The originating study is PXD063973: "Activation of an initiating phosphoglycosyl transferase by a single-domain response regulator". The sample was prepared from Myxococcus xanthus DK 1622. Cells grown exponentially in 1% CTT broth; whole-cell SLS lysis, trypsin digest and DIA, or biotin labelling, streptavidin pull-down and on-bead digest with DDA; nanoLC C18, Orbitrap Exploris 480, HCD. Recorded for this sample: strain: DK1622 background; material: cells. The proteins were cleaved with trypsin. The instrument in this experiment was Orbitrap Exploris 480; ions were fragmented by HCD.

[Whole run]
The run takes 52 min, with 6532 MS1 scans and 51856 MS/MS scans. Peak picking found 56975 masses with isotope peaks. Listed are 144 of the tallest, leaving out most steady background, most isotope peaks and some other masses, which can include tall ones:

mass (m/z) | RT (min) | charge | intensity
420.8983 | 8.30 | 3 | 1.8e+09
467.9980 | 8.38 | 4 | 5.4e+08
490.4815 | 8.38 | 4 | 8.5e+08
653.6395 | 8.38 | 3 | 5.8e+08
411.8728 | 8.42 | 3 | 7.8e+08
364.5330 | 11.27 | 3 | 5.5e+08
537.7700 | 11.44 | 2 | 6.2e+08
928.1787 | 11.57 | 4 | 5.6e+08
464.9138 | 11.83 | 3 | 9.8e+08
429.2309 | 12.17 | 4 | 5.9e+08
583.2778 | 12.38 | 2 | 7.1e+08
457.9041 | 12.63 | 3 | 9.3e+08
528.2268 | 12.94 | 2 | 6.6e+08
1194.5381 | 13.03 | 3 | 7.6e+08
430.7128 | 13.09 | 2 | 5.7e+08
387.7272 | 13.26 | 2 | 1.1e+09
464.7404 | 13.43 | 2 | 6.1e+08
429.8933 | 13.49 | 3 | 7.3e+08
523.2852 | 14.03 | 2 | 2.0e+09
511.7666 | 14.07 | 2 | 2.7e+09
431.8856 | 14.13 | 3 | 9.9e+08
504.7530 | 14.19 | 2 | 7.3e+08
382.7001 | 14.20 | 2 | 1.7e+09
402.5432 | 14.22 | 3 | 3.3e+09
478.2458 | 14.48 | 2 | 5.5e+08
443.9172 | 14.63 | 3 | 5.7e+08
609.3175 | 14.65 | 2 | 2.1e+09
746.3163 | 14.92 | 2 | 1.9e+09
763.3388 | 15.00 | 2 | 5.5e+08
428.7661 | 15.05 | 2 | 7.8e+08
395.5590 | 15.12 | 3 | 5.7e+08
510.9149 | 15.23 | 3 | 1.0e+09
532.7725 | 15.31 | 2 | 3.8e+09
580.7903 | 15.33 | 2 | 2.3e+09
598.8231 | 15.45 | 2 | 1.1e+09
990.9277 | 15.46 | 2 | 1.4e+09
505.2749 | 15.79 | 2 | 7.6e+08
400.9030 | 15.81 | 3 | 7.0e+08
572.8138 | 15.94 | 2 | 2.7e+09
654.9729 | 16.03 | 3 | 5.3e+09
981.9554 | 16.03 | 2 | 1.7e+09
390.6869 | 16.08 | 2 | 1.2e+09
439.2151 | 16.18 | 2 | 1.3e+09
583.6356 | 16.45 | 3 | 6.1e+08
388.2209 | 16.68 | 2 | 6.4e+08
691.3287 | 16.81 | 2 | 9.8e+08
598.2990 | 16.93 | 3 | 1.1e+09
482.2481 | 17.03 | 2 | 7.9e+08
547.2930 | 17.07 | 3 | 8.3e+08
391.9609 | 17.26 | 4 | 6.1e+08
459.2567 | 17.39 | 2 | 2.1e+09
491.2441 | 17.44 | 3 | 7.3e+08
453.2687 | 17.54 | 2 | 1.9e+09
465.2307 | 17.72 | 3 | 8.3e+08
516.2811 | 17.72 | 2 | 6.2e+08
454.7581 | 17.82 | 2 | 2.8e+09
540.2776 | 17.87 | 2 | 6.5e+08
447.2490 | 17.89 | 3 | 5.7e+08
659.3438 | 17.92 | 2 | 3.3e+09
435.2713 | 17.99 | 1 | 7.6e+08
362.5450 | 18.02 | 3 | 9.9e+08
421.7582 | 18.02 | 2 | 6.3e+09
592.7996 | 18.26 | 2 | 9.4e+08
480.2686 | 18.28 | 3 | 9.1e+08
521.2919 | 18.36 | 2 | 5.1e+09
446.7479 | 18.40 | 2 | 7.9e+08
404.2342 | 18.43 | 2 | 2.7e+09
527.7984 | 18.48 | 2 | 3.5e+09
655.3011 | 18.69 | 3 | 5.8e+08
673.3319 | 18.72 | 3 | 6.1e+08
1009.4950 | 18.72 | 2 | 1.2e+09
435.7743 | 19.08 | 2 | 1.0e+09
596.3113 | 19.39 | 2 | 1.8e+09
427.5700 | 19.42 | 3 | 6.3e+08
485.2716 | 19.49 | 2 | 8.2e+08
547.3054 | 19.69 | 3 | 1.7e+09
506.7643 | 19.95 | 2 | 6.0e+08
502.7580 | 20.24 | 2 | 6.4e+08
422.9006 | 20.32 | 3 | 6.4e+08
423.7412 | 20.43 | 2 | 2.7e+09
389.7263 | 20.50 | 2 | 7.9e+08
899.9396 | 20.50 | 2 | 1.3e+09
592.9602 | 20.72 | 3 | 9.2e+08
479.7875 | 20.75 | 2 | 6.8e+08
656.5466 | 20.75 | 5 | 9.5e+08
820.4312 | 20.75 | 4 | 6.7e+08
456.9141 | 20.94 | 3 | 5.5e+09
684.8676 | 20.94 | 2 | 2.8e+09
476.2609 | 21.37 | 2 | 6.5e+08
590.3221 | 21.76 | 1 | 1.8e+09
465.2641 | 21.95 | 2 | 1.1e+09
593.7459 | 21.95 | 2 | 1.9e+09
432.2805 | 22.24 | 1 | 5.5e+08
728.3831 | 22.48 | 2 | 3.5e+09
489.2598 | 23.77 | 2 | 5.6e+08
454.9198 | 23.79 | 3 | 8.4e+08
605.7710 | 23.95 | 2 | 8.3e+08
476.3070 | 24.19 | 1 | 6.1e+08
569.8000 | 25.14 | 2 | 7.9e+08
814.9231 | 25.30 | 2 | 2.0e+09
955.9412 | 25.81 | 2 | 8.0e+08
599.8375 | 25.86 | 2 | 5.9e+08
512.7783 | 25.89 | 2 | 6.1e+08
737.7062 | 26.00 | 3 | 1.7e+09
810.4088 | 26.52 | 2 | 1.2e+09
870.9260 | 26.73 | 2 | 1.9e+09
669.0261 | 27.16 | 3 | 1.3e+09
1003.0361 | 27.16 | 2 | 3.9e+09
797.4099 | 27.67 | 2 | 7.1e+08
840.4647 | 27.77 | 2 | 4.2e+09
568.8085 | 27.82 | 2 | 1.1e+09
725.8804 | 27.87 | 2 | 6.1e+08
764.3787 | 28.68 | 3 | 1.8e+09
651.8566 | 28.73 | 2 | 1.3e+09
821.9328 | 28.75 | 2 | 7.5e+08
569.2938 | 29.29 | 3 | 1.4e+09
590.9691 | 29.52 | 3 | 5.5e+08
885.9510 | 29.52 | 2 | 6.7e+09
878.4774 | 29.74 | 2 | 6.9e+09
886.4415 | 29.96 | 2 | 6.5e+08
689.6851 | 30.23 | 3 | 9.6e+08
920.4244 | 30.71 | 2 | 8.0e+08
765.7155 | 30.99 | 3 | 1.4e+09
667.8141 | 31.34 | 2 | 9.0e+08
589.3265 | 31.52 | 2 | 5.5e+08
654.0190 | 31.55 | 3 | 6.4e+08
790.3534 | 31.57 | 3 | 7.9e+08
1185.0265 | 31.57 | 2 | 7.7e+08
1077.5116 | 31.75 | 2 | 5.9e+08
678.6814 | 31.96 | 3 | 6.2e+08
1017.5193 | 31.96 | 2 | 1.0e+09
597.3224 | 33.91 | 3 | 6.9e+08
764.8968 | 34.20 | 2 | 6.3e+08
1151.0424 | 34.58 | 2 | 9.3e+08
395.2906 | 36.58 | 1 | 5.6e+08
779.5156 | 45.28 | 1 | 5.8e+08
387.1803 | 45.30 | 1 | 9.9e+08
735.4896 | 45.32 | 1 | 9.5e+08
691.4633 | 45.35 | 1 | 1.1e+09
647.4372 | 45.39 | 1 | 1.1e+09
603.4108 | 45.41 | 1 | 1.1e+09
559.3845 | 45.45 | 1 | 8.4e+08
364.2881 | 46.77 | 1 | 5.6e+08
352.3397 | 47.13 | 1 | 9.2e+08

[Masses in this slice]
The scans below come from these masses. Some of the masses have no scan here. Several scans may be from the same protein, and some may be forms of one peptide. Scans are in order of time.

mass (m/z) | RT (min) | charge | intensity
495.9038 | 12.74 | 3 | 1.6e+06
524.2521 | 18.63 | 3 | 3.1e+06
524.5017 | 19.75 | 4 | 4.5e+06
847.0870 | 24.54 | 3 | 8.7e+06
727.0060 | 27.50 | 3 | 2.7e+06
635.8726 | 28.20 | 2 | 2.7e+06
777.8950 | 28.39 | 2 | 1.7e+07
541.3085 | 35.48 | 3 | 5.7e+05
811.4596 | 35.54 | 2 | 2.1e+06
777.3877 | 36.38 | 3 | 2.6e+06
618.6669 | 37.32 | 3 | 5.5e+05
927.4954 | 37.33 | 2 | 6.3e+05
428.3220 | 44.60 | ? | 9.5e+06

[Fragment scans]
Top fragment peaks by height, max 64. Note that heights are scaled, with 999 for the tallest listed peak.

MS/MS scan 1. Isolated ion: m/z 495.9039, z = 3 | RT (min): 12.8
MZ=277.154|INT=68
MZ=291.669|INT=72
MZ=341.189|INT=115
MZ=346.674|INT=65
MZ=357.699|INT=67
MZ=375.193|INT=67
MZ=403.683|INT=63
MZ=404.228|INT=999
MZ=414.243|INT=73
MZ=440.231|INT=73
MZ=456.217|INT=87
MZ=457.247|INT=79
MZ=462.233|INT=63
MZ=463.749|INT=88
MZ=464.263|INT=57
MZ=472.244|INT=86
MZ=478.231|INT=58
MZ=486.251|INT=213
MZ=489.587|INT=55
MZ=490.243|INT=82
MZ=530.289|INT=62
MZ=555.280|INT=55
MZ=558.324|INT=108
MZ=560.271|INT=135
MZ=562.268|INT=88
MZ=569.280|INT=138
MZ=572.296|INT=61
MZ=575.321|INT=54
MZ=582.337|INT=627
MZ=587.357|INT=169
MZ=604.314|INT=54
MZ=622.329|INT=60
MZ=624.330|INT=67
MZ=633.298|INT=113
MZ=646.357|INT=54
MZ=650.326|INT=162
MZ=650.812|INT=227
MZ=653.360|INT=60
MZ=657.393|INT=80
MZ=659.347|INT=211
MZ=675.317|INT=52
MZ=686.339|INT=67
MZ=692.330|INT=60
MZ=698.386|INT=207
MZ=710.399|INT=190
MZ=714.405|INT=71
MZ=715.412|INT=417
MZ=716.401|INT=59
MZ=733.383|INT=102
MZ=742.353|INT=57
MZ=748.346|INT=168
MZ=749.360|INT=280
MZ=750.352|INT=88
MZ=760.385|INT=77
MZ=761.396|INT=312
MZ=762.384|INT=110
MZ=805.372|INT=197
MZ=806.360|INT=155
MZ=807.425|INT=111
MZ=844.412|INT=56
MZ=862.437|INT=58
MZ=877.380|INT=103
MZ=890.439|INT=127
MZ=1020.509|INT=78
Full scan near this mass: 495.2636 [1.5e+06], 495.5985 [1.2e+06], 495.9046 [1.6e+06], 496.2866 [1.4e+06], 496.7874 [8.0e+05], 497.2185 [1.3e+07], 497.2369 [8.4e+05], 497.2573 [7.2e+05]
Sequence: NAYEETKFQAER
Confidence: 99%
Annotation: y3 +AER 375.19 | y5 +FQ 650.33 | y7++ +TK 440.23 | y9++ +EE 569.28 | y10++ +Y 650.81 | y11++ +A 686.34 | y5-NH3 633.30 | y6-NH3 761.40 | y7-NH3 862.44 | y9-H2O++ 560.27

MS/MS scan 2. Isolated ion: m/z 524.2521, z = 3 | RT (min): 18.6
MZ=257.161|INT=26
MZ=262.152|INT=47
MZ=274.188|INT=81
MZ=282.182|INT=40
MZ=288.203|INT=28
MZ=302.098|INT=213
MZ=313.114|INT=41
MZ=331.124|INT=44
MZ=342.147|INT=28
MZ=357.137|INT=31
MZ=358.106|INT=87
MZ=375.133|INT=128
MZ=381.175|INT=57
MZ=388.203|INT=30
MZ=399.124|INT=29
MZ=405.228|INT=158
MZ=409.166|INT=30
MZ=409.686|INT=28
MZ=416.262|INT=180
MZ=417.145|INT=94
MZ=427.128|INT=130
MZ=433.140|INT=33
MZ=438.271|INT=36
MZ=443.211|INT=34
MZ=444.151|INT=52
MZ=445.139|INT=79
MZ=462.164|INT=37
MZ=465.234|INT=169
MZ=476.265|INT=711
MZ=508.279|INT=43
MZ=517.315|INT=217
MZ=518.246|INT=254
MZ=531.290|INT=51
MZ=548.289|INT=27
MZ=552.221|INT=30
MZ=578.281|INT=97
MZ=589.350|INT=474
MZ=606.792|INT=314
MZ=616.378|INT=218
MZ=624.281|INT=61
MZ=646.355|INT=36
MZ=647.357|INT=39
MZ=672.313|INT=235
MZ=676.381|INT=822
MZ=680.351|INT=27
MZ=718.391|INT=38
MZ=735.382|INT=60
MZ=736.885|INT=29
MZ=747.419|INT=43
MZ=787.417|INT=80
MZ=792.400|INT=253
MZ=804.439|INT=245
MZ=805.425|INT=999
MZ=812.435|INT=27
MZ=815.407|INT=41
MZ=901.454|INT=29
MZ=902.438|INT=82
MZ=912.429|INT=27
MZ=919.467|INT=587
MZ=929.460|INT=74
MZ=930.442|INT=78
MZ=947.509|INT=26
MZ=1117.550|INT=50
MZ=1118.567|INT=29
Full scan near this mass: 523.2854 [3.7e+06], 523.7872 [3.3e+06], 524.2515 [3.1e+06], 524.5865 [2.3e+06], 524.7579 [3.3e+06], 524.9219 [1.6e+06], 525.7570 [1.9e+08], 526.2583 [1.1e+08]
Sequence: QVMGPEHGGFDGALR
Confidence: 99%
Annotation: y2 +LR 288.20 | y4 +GA 416.26 | y5 +D 531.29 | y7 +GF 735.38 | y8 +G 792.40 | y9 +H 929.46 | y9++ 465.23 | y11++ +PE 578.28 | y12++ +G 606.79 | y13++ +M 672.31 | y9-NH3 912.43 | b3-NH3 342.15 | b6-H2O 624.28 | b7-H2O++ 381.18 | b8-H2O++ 409.69 | precursor-H2O+++ 518.25

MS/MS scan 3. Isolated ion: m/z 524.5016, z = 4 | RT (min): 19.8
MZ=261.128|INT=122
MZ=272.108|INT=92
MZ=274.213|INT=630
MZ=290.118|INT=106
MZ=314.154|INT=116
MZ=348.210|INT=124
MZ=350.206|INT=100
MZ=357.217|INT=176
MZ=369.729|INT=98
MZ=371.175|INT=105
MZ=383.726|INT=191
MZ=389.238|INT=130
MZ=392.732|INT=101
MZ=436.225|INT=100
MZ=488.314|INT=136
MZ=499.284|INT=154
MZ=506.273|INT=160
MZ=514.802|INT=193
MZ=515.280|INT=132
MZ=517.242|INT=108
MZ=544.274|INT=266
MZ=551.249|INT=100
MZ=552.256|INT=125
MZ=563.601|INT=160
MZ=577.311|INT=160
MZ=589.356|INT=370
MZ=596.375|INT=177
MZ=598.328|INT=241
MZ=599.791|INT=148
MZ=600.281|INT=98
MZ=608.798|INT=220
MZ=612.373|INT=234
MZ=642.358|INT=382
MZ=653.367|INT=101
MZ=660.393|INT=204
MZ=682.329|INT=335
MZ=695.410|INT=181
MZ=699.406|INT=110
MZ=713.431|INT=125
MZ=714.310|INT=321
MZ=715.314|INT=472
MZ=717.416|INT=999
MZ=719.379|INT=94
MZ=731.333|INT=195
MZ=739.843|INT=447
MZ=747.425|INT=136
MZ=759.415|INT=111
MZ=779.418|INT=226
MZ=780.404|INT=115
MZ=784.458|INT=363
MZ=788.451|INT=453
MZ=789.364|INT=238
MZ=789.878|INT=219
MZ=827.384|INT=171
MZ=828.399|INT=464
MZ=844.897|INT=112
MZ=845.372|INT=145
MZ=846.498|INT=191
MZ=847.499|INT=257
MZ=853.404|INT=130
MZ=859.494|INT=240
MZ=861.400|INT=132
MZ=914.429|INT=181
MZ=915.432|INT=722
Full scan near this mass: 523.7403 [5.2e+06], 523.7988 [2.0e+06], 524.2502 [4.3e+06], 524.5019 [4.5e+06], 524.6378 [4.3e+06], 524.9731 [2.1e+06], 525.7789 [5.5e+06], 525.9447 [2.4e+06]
Sequence: MGTVQVDFEGNHHGPLEAR at M+1
Confidence: 99%
Annotation: y6 642.36 | y7 +H 779.42 | y10++ +GNH 544.27 | y11++ +E 608.80 | y12++ +F 682.33 | y13++ +D 739.84 | y15++ +QV 853.40 | b3 +MGT 290.12 | b5 +VQ 517.24 | b7 +VD 731.33 | y11-H2O++ 599.79 | y11-NH3++ 600.28 | y15-NH3++ 844.90 | b3-H2O 272.11 | b4-H2O 371.18 | b7-NH3 714.31 | b7-NH3 13C 715.31

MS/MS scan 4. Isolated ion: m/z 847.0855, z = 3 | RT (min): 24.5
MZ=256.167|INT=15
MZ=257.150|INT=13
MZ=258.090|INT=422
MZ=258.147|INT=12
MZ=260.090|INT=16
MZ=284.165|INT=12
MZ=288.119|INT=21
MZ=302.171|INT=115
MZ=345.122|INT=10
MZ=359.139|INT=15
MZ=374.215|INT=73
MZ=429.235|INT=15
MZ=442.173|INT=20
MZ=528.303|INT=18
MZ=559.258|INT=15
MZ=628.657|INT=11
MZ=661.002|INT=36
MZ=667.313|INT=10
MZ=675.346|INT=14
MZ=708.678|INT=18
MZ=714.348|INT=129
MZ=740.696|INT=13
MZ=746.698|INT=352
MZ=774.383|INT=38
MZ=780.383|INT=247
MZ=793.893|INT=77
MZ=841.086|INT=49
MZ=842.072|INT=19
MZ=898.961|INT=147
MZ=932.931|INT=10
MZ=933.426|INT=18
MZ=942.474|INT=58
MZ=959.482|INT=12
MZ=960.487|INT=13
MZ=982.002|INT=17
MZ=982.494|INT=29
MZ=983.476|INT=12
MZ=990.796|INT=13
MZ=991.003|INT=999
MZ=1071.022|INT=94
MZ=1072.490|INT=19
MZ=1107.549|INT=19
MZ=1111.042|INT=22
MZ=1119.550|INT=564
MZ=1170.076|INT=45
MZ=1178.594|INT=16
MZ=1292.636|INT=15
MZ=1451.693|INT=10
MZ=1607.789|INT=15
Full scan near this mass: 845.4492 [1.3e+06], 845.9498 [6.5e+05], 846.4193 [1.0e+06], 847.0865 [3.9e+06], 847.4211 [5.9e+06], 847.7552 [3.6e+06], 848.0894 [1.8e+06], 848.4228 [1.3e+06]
Sequence: SITPC[Carbamidomethyl]PSPLPTALRDEESVDAQR
Confidence: 90%
Annotation: y3 +AQR 374.22 | y6 +SVD 675.35 | y8 +EE 933.43 | y14++ 793.89 | y16++ +PL 898.96 | y17++ +S 942.47 | y18++ +P 991.00 | y19++ +C[Carbamidomethyl] 1071.02 | y20++ +P 1119.55 | y20+++ 746.70 | y21++ +T 1170.08 | y21+++ 780.38 | b3 +SIT 302.17 | b5 +PC[Carbamidomethyl] 559.26 | y18-H2O++ 982.00 | y18-NH3++ 982.49 | y20-NH3++ 1111.04 | b3-H2O 284.17 | precursor-H2O+++ 841.09 | int. PC[Carbamidomethyl] 258.09 | int. C[Carbamidomethyl]PS 345.12 | int. TPC[Carbamidomethyl] 359.14 | int. PC[Carbamidomethyl]PS 442.17

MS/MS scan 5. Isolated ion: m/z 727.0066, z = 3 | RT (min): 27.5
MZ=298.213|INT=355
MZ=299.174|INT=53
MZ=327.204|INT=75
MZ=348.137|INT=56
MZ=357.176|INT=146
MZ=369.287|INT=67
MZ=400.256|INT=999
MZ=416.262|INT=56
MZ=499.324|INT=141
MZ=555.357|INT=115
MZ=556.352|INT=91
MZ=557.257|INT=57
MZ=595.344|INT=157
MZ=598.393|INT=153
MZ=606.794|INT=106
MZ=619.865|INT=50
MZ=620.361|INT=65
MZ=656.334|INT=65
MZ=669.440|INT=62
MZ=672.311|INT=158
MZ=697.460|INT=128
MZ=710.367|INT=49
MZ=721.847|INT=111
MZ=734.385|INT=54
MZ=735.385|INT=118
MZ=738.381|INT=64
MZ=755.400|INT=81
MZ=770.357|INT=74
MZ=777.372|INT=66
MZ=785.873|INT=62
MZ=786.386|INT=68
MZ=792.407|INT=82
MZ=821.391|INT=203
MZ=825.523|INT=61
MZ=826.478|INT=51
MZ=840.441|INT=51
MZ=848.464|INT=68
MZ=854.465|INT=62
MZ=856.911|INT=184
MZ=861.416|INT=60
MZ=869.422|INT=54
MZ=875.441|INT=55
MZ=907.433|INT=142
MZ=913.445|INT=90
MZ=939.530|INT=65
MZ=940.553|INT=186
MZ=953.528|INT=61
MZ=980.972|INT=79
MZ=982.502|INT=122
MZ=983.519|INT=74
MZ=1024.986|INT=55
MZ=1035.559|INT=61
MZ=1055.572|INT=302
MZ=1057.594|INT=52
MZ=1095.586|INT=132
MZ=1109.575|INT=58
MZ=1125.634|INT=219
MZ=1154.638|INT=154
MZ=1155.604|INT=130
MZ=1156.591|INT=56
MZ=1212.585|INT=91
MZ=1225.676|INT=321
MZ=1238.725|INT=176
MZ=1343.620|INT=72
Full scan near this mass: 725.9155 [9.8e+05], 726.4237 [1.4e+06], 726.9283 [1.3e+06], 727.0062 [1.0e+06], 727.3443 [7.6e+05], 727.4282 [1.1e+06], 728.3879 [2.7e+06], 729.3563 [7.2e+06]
Compared with scan 2, the neutral mass is about 608.26 Da heavier. The peaks in common include that scan's y4, y7, y8, y12++ and y13++.
Sequence: MSFTAAQVMGPEHGGFDGALR
Confidence: 99%
Annotation: y4 416.26 | y7 +GFD 735.39 | y8 +G 792.41 | y12 1212.59 | y12++ 606.79 | y13 +M 1343.62 | y13++ 672.31 | y14++ +V 721.85 | y15++ +Q 785.87 | y16++ +A 821.39 | y17++ +A 856.91 | y18++ +T 907.43 | y19++ +F 980.97 | y15-NH3++ 777.37 | b3-H2O 348.14 | int. AQV 299.17 | int. DGAL 357.18

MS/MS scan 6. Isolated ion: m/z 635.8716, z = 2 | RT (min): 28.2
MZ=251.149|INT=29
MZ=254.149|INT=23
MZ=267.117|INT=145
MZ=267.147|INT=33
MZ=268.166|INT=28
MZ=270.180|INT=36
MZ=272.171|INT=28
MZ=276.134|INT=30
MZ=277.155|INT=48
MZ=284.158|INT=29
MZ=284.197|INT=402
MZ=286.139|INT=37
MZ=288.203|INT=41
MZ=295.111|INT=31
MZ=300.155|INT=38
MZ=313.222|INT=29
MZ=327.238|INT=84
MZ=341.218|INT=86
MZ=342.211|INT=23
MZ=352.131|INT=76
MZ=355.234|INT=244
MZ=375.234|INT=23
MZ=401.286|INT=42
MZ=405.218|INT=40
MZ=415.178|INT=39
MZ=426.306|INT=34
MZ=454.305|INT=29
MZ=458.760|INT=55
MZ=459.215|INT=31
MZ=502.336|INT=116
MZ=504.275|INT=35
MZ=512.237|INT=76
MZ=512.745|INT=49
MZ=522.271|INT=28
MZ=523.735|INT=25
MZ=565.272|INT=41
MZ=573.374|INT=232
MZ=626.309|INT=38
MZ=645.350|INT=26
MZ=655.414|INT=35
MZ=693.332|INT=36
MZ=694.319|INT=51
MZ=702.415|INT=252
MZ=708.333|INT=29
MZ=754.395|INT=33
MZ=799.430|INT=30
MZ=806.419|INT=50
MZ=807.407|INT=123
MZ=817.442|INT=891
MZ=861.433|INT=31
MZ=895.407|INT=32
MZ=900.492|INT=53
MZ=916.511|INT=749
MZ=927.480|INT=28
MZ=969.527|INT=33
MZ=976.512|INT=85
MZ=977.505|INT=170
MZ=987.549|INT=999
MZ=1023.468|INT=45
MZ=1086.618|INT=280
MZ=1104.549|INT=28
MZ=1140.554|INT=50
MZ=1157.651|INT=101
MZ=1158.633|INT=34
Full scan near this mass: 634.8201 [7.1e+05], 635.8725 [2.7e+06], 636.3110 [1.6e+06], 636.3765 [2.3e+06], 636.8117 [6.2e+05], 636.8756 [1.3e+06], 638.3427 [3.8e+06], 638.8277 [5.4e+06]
Sequence: LAVAVDEATLLR
Confidence: 99%
Annotation: y2 +LR 288.20 | y3 +L 401.29 | y4 +T 502.34 | y5 +A 573.37 | y6 +E 702.42 | y7 +D 817.44 | y8 +V 916.51 | y8++ 458.76 | y9 +A 987.55 | y10 +V 1086.62 | y11 +A 1157.65 | b3 +LAV 284.20 | b4 +A 355.23 | b5 +V 454.31 | y7-H2O 799.43 | a4 327.24 | a5 426.31 | int. VAV 270.18 | int. AVD 286.14 | int. AVAV 341.22

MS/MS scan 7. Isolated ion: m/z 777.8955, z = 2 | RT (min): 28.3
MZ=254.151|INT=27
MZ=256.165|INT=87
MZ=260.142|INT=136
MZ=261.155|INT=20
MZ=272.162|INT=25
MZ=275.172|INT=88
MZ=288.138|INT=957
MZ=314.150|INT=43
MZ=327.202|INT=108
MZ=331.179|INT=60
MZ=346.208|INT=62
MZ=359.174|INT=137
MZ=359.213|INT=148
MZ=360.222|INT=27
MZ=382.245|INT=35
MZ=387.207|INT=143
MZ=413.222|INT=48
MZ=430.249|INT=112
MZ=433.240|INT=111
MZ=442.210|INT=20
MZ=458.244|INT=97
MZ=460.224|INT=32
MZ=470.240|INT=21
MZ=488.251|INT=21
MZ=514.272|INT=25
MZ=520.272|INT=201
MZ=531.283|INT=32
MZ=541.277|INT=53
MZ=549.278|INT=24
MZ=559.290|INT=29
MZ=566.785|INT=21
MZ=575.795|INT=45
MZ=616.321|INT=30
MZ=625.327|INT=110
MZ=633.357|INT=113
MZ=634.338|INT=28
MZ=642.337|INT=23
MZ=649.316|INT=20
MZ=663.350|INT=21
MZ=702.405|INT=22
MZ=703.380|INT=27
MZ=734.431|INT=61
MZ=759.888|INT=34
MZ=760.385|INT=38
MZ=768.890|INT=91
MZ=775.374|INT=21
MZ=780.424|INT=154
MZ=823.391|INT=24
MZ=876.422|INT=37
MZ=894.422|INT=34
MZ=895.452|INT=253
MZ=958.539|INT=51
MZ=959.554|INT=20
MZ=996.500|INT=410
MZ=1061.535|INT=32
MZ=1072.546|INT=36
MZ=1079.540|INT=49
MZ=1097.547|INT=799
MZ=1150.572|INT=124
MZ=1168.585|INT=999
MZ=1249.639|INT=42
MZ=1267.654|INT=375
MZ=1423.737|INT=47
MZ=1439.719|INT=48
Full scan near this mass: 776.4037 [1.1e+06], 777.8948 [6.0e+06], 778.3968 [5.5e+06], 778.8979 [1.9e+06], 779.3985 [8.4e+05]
Sequence: MGVVATTDFLSSAAGK
Confidence: 99%
Annotation: y3 +AGK 275.17 | y4 +A 346.21 | y5 +S 433.24 | y6 +S 520.27 | y7 +L 633.36 | y8 +F 780.42 | y9 +D 895.45 | y10 +T 996.50 | y11 +T 1097.55 | y11++ 549.28 | y12 +A 1168.59 | y13 +V 1267.65 | y15 +GV 1423.74 | b3 +MGV 288.14 | b4 +V 387.21 | b5 +A 458.24 | b6 +T 559.29 | y11-H2O 1079.54 | y12-H2O 1150.57 | y12-H2O++ 575.80 | y13-H2O 1249.64 | y13-H2O++ 625.33 | b6-H2O 541.28 | a3 260.14 | a4 359.21 | a5 430.25 | precursor-H2O++ 768.89 | int. VAT-H2O 254.15 | int. GVV 256.17 | int. VAT 272.16 | int. GVVA 327.20

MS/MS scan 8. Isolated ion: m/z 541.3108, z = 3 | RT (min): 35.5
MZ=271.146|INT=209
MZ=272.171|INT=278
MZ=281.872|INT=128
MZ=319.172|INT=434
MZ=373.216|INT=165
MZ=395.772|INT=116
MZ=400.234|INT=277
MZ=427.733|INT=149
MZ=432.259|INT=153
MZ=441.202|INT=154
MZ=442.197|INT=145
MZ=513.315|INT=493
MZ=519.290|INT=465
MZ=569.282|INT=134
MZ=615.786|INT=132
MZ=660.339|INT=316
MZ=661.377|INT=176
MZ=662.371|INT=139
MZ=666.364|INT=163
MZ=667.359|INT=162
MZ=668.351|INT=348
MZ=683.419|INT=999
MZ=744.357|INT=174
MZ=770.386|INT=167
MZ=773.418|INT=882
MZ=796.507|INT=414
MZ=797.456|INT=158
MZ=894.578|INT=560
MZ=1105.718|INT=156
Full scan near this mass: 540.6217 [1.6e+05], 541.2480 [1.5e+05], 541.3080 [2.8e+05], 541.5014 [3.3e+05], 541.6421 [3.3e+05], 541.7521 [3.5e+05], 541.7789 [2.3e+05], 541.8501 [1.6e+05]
Sequence: GTPTC[Carbamidomethyl]PIVLGLLQPR
Confidence: 90%
Annotation: y2 +PR 272.17 | y3 +Q 400.23 | y4 +L 513.32 | y6 +GL 683.42 | y7 +L 796.51 | y10 +PIV 1105.72

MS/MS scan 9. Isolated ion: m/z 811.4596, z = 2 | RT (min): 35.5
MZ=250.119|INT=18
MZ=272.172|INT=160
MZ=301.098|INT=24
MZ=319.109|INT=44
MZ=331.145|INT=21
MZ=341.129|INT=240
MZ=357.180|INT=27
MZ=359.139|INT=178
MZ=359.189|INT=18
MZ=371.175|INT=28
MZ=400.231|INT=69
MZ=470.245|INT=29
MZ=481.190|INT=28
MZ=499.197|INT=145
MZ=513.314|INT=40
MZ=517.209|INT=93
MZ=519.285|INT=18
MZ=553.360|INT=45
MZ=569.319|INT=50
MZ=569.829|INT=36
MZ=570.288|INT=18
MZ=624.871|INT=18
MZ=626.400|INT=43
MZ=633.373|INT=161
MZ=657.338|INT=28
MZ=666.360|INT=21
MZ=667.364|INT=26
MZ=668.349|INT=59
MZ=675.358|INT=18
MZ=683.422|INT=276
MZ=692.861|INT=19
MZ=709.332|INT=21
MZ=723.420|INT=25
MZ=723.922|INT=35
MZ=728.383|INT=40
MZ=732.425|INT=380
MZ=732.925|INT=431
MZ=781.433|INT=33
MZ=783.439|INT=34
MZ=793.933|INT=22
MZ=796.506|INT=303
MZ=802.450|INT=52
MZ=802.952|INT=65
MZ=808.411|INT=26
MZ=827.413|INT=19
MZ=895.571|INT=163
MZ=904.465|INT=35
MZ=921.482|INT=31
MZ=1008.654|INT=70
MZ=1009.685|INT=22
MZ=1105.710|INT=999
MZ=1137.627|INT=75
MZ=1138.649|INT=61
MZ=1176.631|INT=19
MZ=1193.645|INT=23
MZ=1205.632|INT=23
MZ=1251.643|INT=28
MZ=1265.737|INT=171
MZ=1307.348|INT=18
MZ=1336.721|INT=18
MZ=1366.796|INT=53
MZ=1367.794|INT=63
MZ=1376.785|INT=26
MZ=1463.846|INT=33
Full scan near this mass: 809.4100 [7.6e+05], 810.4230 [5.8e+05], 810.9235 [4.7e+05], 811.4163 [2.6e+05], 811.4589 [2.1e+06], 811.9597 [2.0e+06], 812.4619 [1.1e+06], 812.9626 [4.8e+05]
Same neutral mass as scan 8, at another charge and at about the same time. Recurring here: scan 8's y2, y3, y4, y6, y7 and y10.
Sequence: GTPTC[Carbamidomethyl]PIVLGLLQPR
Confidence: 99%
Annotation: y2 +PR 272.17 | y3 +Q 400.23 | y4 +L 513.31 | y5 +L 626.40 | y6 +G 683.42 | y7 +L 796.51 | y8 +V 895.57 | y9 +I 1008.65 | y10 +P 1105.71 | y10++ 553.36 | y11 +C[Carbamidomethyl] 1265.74 | y11++ 633.37 | y12 +T 1366.80 | y13 +P 1463.85 | y13++ 732.43 | b4 357.18 | b5 +C[Carbamidomethyl] 517.21 | y13-H2O++ 723.42 | b5-H2O 499.20 | b7-H2O 709.33 | b8-H2O 808.41 | b9-H2O 921.48 | precursor-H2O++ 802.45 | precursor-NH3++ 802.95 | int. PTC[Carbamidomethyl]-H2O 341.13 | int. PTC[Carbamidomethyl] 359.14 | int. C[Carbamidomethyl]PI 371.18 | int. C[Carbamidomethyl]PIV 470.25 | int. PTC[Carbamidomethyl]PIV 668.35 | y13-H2O++ 13C 723.92 | y13++ 13C 732.93 | y12 13C 1367.79

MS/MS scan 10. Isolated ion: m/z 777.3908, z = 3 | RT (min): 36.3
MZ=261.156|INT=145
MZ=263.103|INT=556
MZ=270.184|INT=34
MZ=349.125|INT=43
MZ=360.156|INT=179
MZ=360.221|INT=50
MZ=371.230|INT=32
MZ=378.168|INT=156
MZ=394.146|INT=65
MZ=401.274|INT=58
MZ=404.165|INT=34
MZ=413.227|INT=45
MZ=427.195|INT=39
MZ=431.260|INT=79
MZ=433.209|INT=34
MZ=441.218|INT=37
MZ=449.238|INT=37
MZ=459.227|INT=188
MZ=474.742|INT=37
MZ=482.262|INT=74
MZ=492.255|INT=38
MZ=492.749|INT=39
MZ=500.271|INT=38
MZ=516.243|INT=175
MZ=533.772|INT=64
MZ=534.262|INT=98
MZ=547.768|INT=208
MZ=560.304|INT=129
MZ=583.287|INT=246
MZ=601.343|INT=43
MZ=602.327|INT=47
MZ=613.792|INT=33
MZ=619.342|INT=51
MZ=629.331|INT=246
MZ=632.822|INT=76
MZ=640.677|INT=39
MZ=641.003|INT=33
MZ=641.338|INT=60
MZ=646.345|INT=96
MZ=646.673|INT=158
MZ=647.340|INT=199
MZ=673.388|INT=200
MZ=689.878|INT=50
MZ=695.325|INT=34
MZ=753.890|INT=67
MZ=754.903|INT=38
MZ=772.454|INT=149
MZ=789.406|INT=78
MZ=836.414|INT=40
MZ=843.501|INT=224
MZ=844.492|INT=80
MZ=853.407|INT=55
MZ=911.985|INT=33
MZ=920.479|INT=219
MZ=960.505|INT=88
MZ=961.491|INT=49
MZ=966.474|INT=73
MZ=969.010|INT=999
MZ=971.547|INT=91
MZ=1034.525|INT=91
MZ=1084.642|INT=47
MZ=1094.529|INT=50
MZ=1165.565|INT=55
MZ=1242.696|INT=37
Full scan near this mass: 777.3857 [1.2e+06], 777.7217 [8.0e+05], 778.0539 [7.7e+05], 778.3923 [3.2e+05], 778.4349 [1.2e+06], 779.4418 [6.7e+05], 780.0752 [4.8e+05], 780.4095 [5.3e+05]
Sequence: DFMPPAYHEGTLQAVIEAVGGK
Confidence: 99%
Annotation: y3 +GGK 261.16 | y4 +V 360.22 | y5 +A 431.26 | y6 +E 560.30 | y7 +I 673.39 | y8 +V 772.45 | y9 +A 843.50 | y10 +Q 971.55 | y11 +L 1084.64 | y13 +GT 1242.70 | y15++ +HE 754.90 | y18++ +PAY 920.48 | y19++ +P 969.01 | y19+++ 646.35 | y20++ +M 1034.53 | b2 +DF 263.10 | b3 +M 394.15 | y18-NH3++ 911.99 | y19-NH3++ 960.51

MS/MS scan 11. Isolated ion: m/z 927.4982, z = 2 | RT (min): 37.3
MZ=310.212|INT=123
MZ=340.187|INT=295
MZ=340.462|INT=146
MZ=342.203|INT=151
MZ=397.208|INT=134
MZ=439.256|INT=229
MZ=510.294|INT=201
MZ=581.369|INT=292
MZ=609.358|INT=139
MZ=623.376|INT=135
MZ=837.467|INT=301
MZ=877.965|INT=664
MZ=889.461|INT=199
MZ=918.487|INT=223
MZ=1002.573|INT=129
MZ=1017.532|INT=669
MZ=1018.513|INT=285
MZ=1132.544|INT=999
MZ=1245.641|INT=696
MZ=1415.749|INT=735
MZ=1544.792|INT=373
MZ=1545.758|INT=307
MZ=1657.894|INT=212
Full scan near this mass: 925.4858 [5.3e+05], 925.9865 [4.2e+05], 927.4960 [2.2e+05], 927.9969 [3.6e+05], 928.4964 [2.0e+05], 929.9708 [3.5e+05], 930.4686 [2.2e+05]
Sequence: VPIEGLLDGATEELELR
Confidence: 99%
Annotation: y7 889.46 | y9 +GA 1017.53 | y10 +D 1132.54 | y11 +L 1245.64 | y13 +GL 1415.75 | y14 +E 1544.79 | y15 +I 1657.89 | y16++ +P 877.97 | b3 +VPI 310.21 | b4 +E 439.26 | b6 +GL 609.36 | b8 +LD 837.47 | a6 581.37 | precursor-H2O++ 918.49 | int. PIE 340.19 | int. LLD 342.20 | int. PIEG 397.21 | int. PIEGL 510.29 | int. PIEGLL 623.38

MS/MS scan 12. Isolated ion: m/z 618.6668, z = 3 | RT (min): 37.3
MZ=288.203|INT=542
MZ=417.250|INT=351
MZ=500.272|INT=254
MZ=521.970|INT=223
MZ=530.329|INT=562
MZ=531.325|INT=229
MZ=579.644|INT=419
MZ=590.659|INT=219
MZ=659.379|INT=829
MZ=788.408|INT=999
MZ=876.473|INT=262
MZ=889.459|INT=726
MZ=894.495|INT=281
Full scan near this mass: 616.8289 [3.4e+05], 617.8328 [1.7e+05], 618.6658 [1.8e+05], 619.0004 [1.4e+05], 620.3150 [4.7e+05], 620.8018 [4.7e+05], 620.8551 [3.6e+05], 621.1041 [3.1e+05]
Sequence: VPIEGLLDGATEELELR
Confidence: 90%
Annotation: y2 +LR 288.20 | y3 +E 417.25 | y4 +L 530.33 | y5 +E 659.38 | y6 +E 788.41 | y7 +T 889.46 | b9 894.50 | b9-H2O 876.47

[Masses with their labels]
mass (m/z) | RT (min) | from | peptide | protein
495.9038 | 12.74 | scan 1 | NAYEETKFQAER | Thioester reductase (TE) domain-containing protein (Q1D7Z4)
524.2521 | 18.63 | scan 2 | QVMGPEHGGFDGALR | TIGR02265 family protein (Q1CVW3)
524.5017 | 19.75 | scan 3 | MGTVQVDFEGNHHGPLEAR at M+1 | DUF6484 domain-containing protein (Q1DCR2)
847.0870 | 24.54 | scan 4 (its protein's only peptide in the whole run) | SITPC[Carbamidomethyl]PSPLPTALRDEESVDAQR | Uncharacterized protein (A0A4Y6C410) (rests on one peptide)
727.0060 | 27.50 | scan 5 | MSFTAAQVMGPEHGGFDGALR | TIGR02265 family protein (Q1CVW3)
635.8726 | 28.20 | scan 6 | LAVAVDEATLLR | DUF6484 domain-containing protein (Q1DCR2)
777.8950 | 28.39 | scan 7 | MGVVATTDFLSSAAGK | TIGR02265 family protein (Q1CVW3)
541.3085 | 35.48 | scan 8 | GTPTC[Carbamidomethyl]PIVLGLLQPR | DUF6484 domain-containing protein (Q1DCR2)
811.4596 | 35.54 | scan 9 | GTPTC[Carbamidomethyl]PIVLGLLQPR | DUF6484 domain-containing protein (Q1DCR2)
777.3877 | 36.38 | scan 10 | DFMPPAYHEGTLQAVIEAVGGK | TIGR02265 family protein (Q1CVW3)
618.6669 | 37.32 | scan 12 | VPIEGLLDGATEELELR | DUF6484 domain-containing protein (Q1DCR2)
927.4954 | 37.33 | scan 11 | VPIEGLLDGATEELELR | DUF6484 domain-containing protein (Q1DCR2)
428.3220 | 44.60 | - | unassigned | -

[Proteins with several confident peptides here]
- Scans 2, 5, 7 and 10: 4 peptides of TIGR02265 family protein (MXAN_7352, Q1CVW3). These scans cover residues 72-92, 94-109 and 156-177 of its 198 residues.
- Scans 3, 6, 8, 9, 11 and 12: 4 peptides of DUF6484 domain-containing protein (MXAN_1304, Q1DCR2). These scans cover residues 33-63, 78-92 and 123-139 of its 178 residues.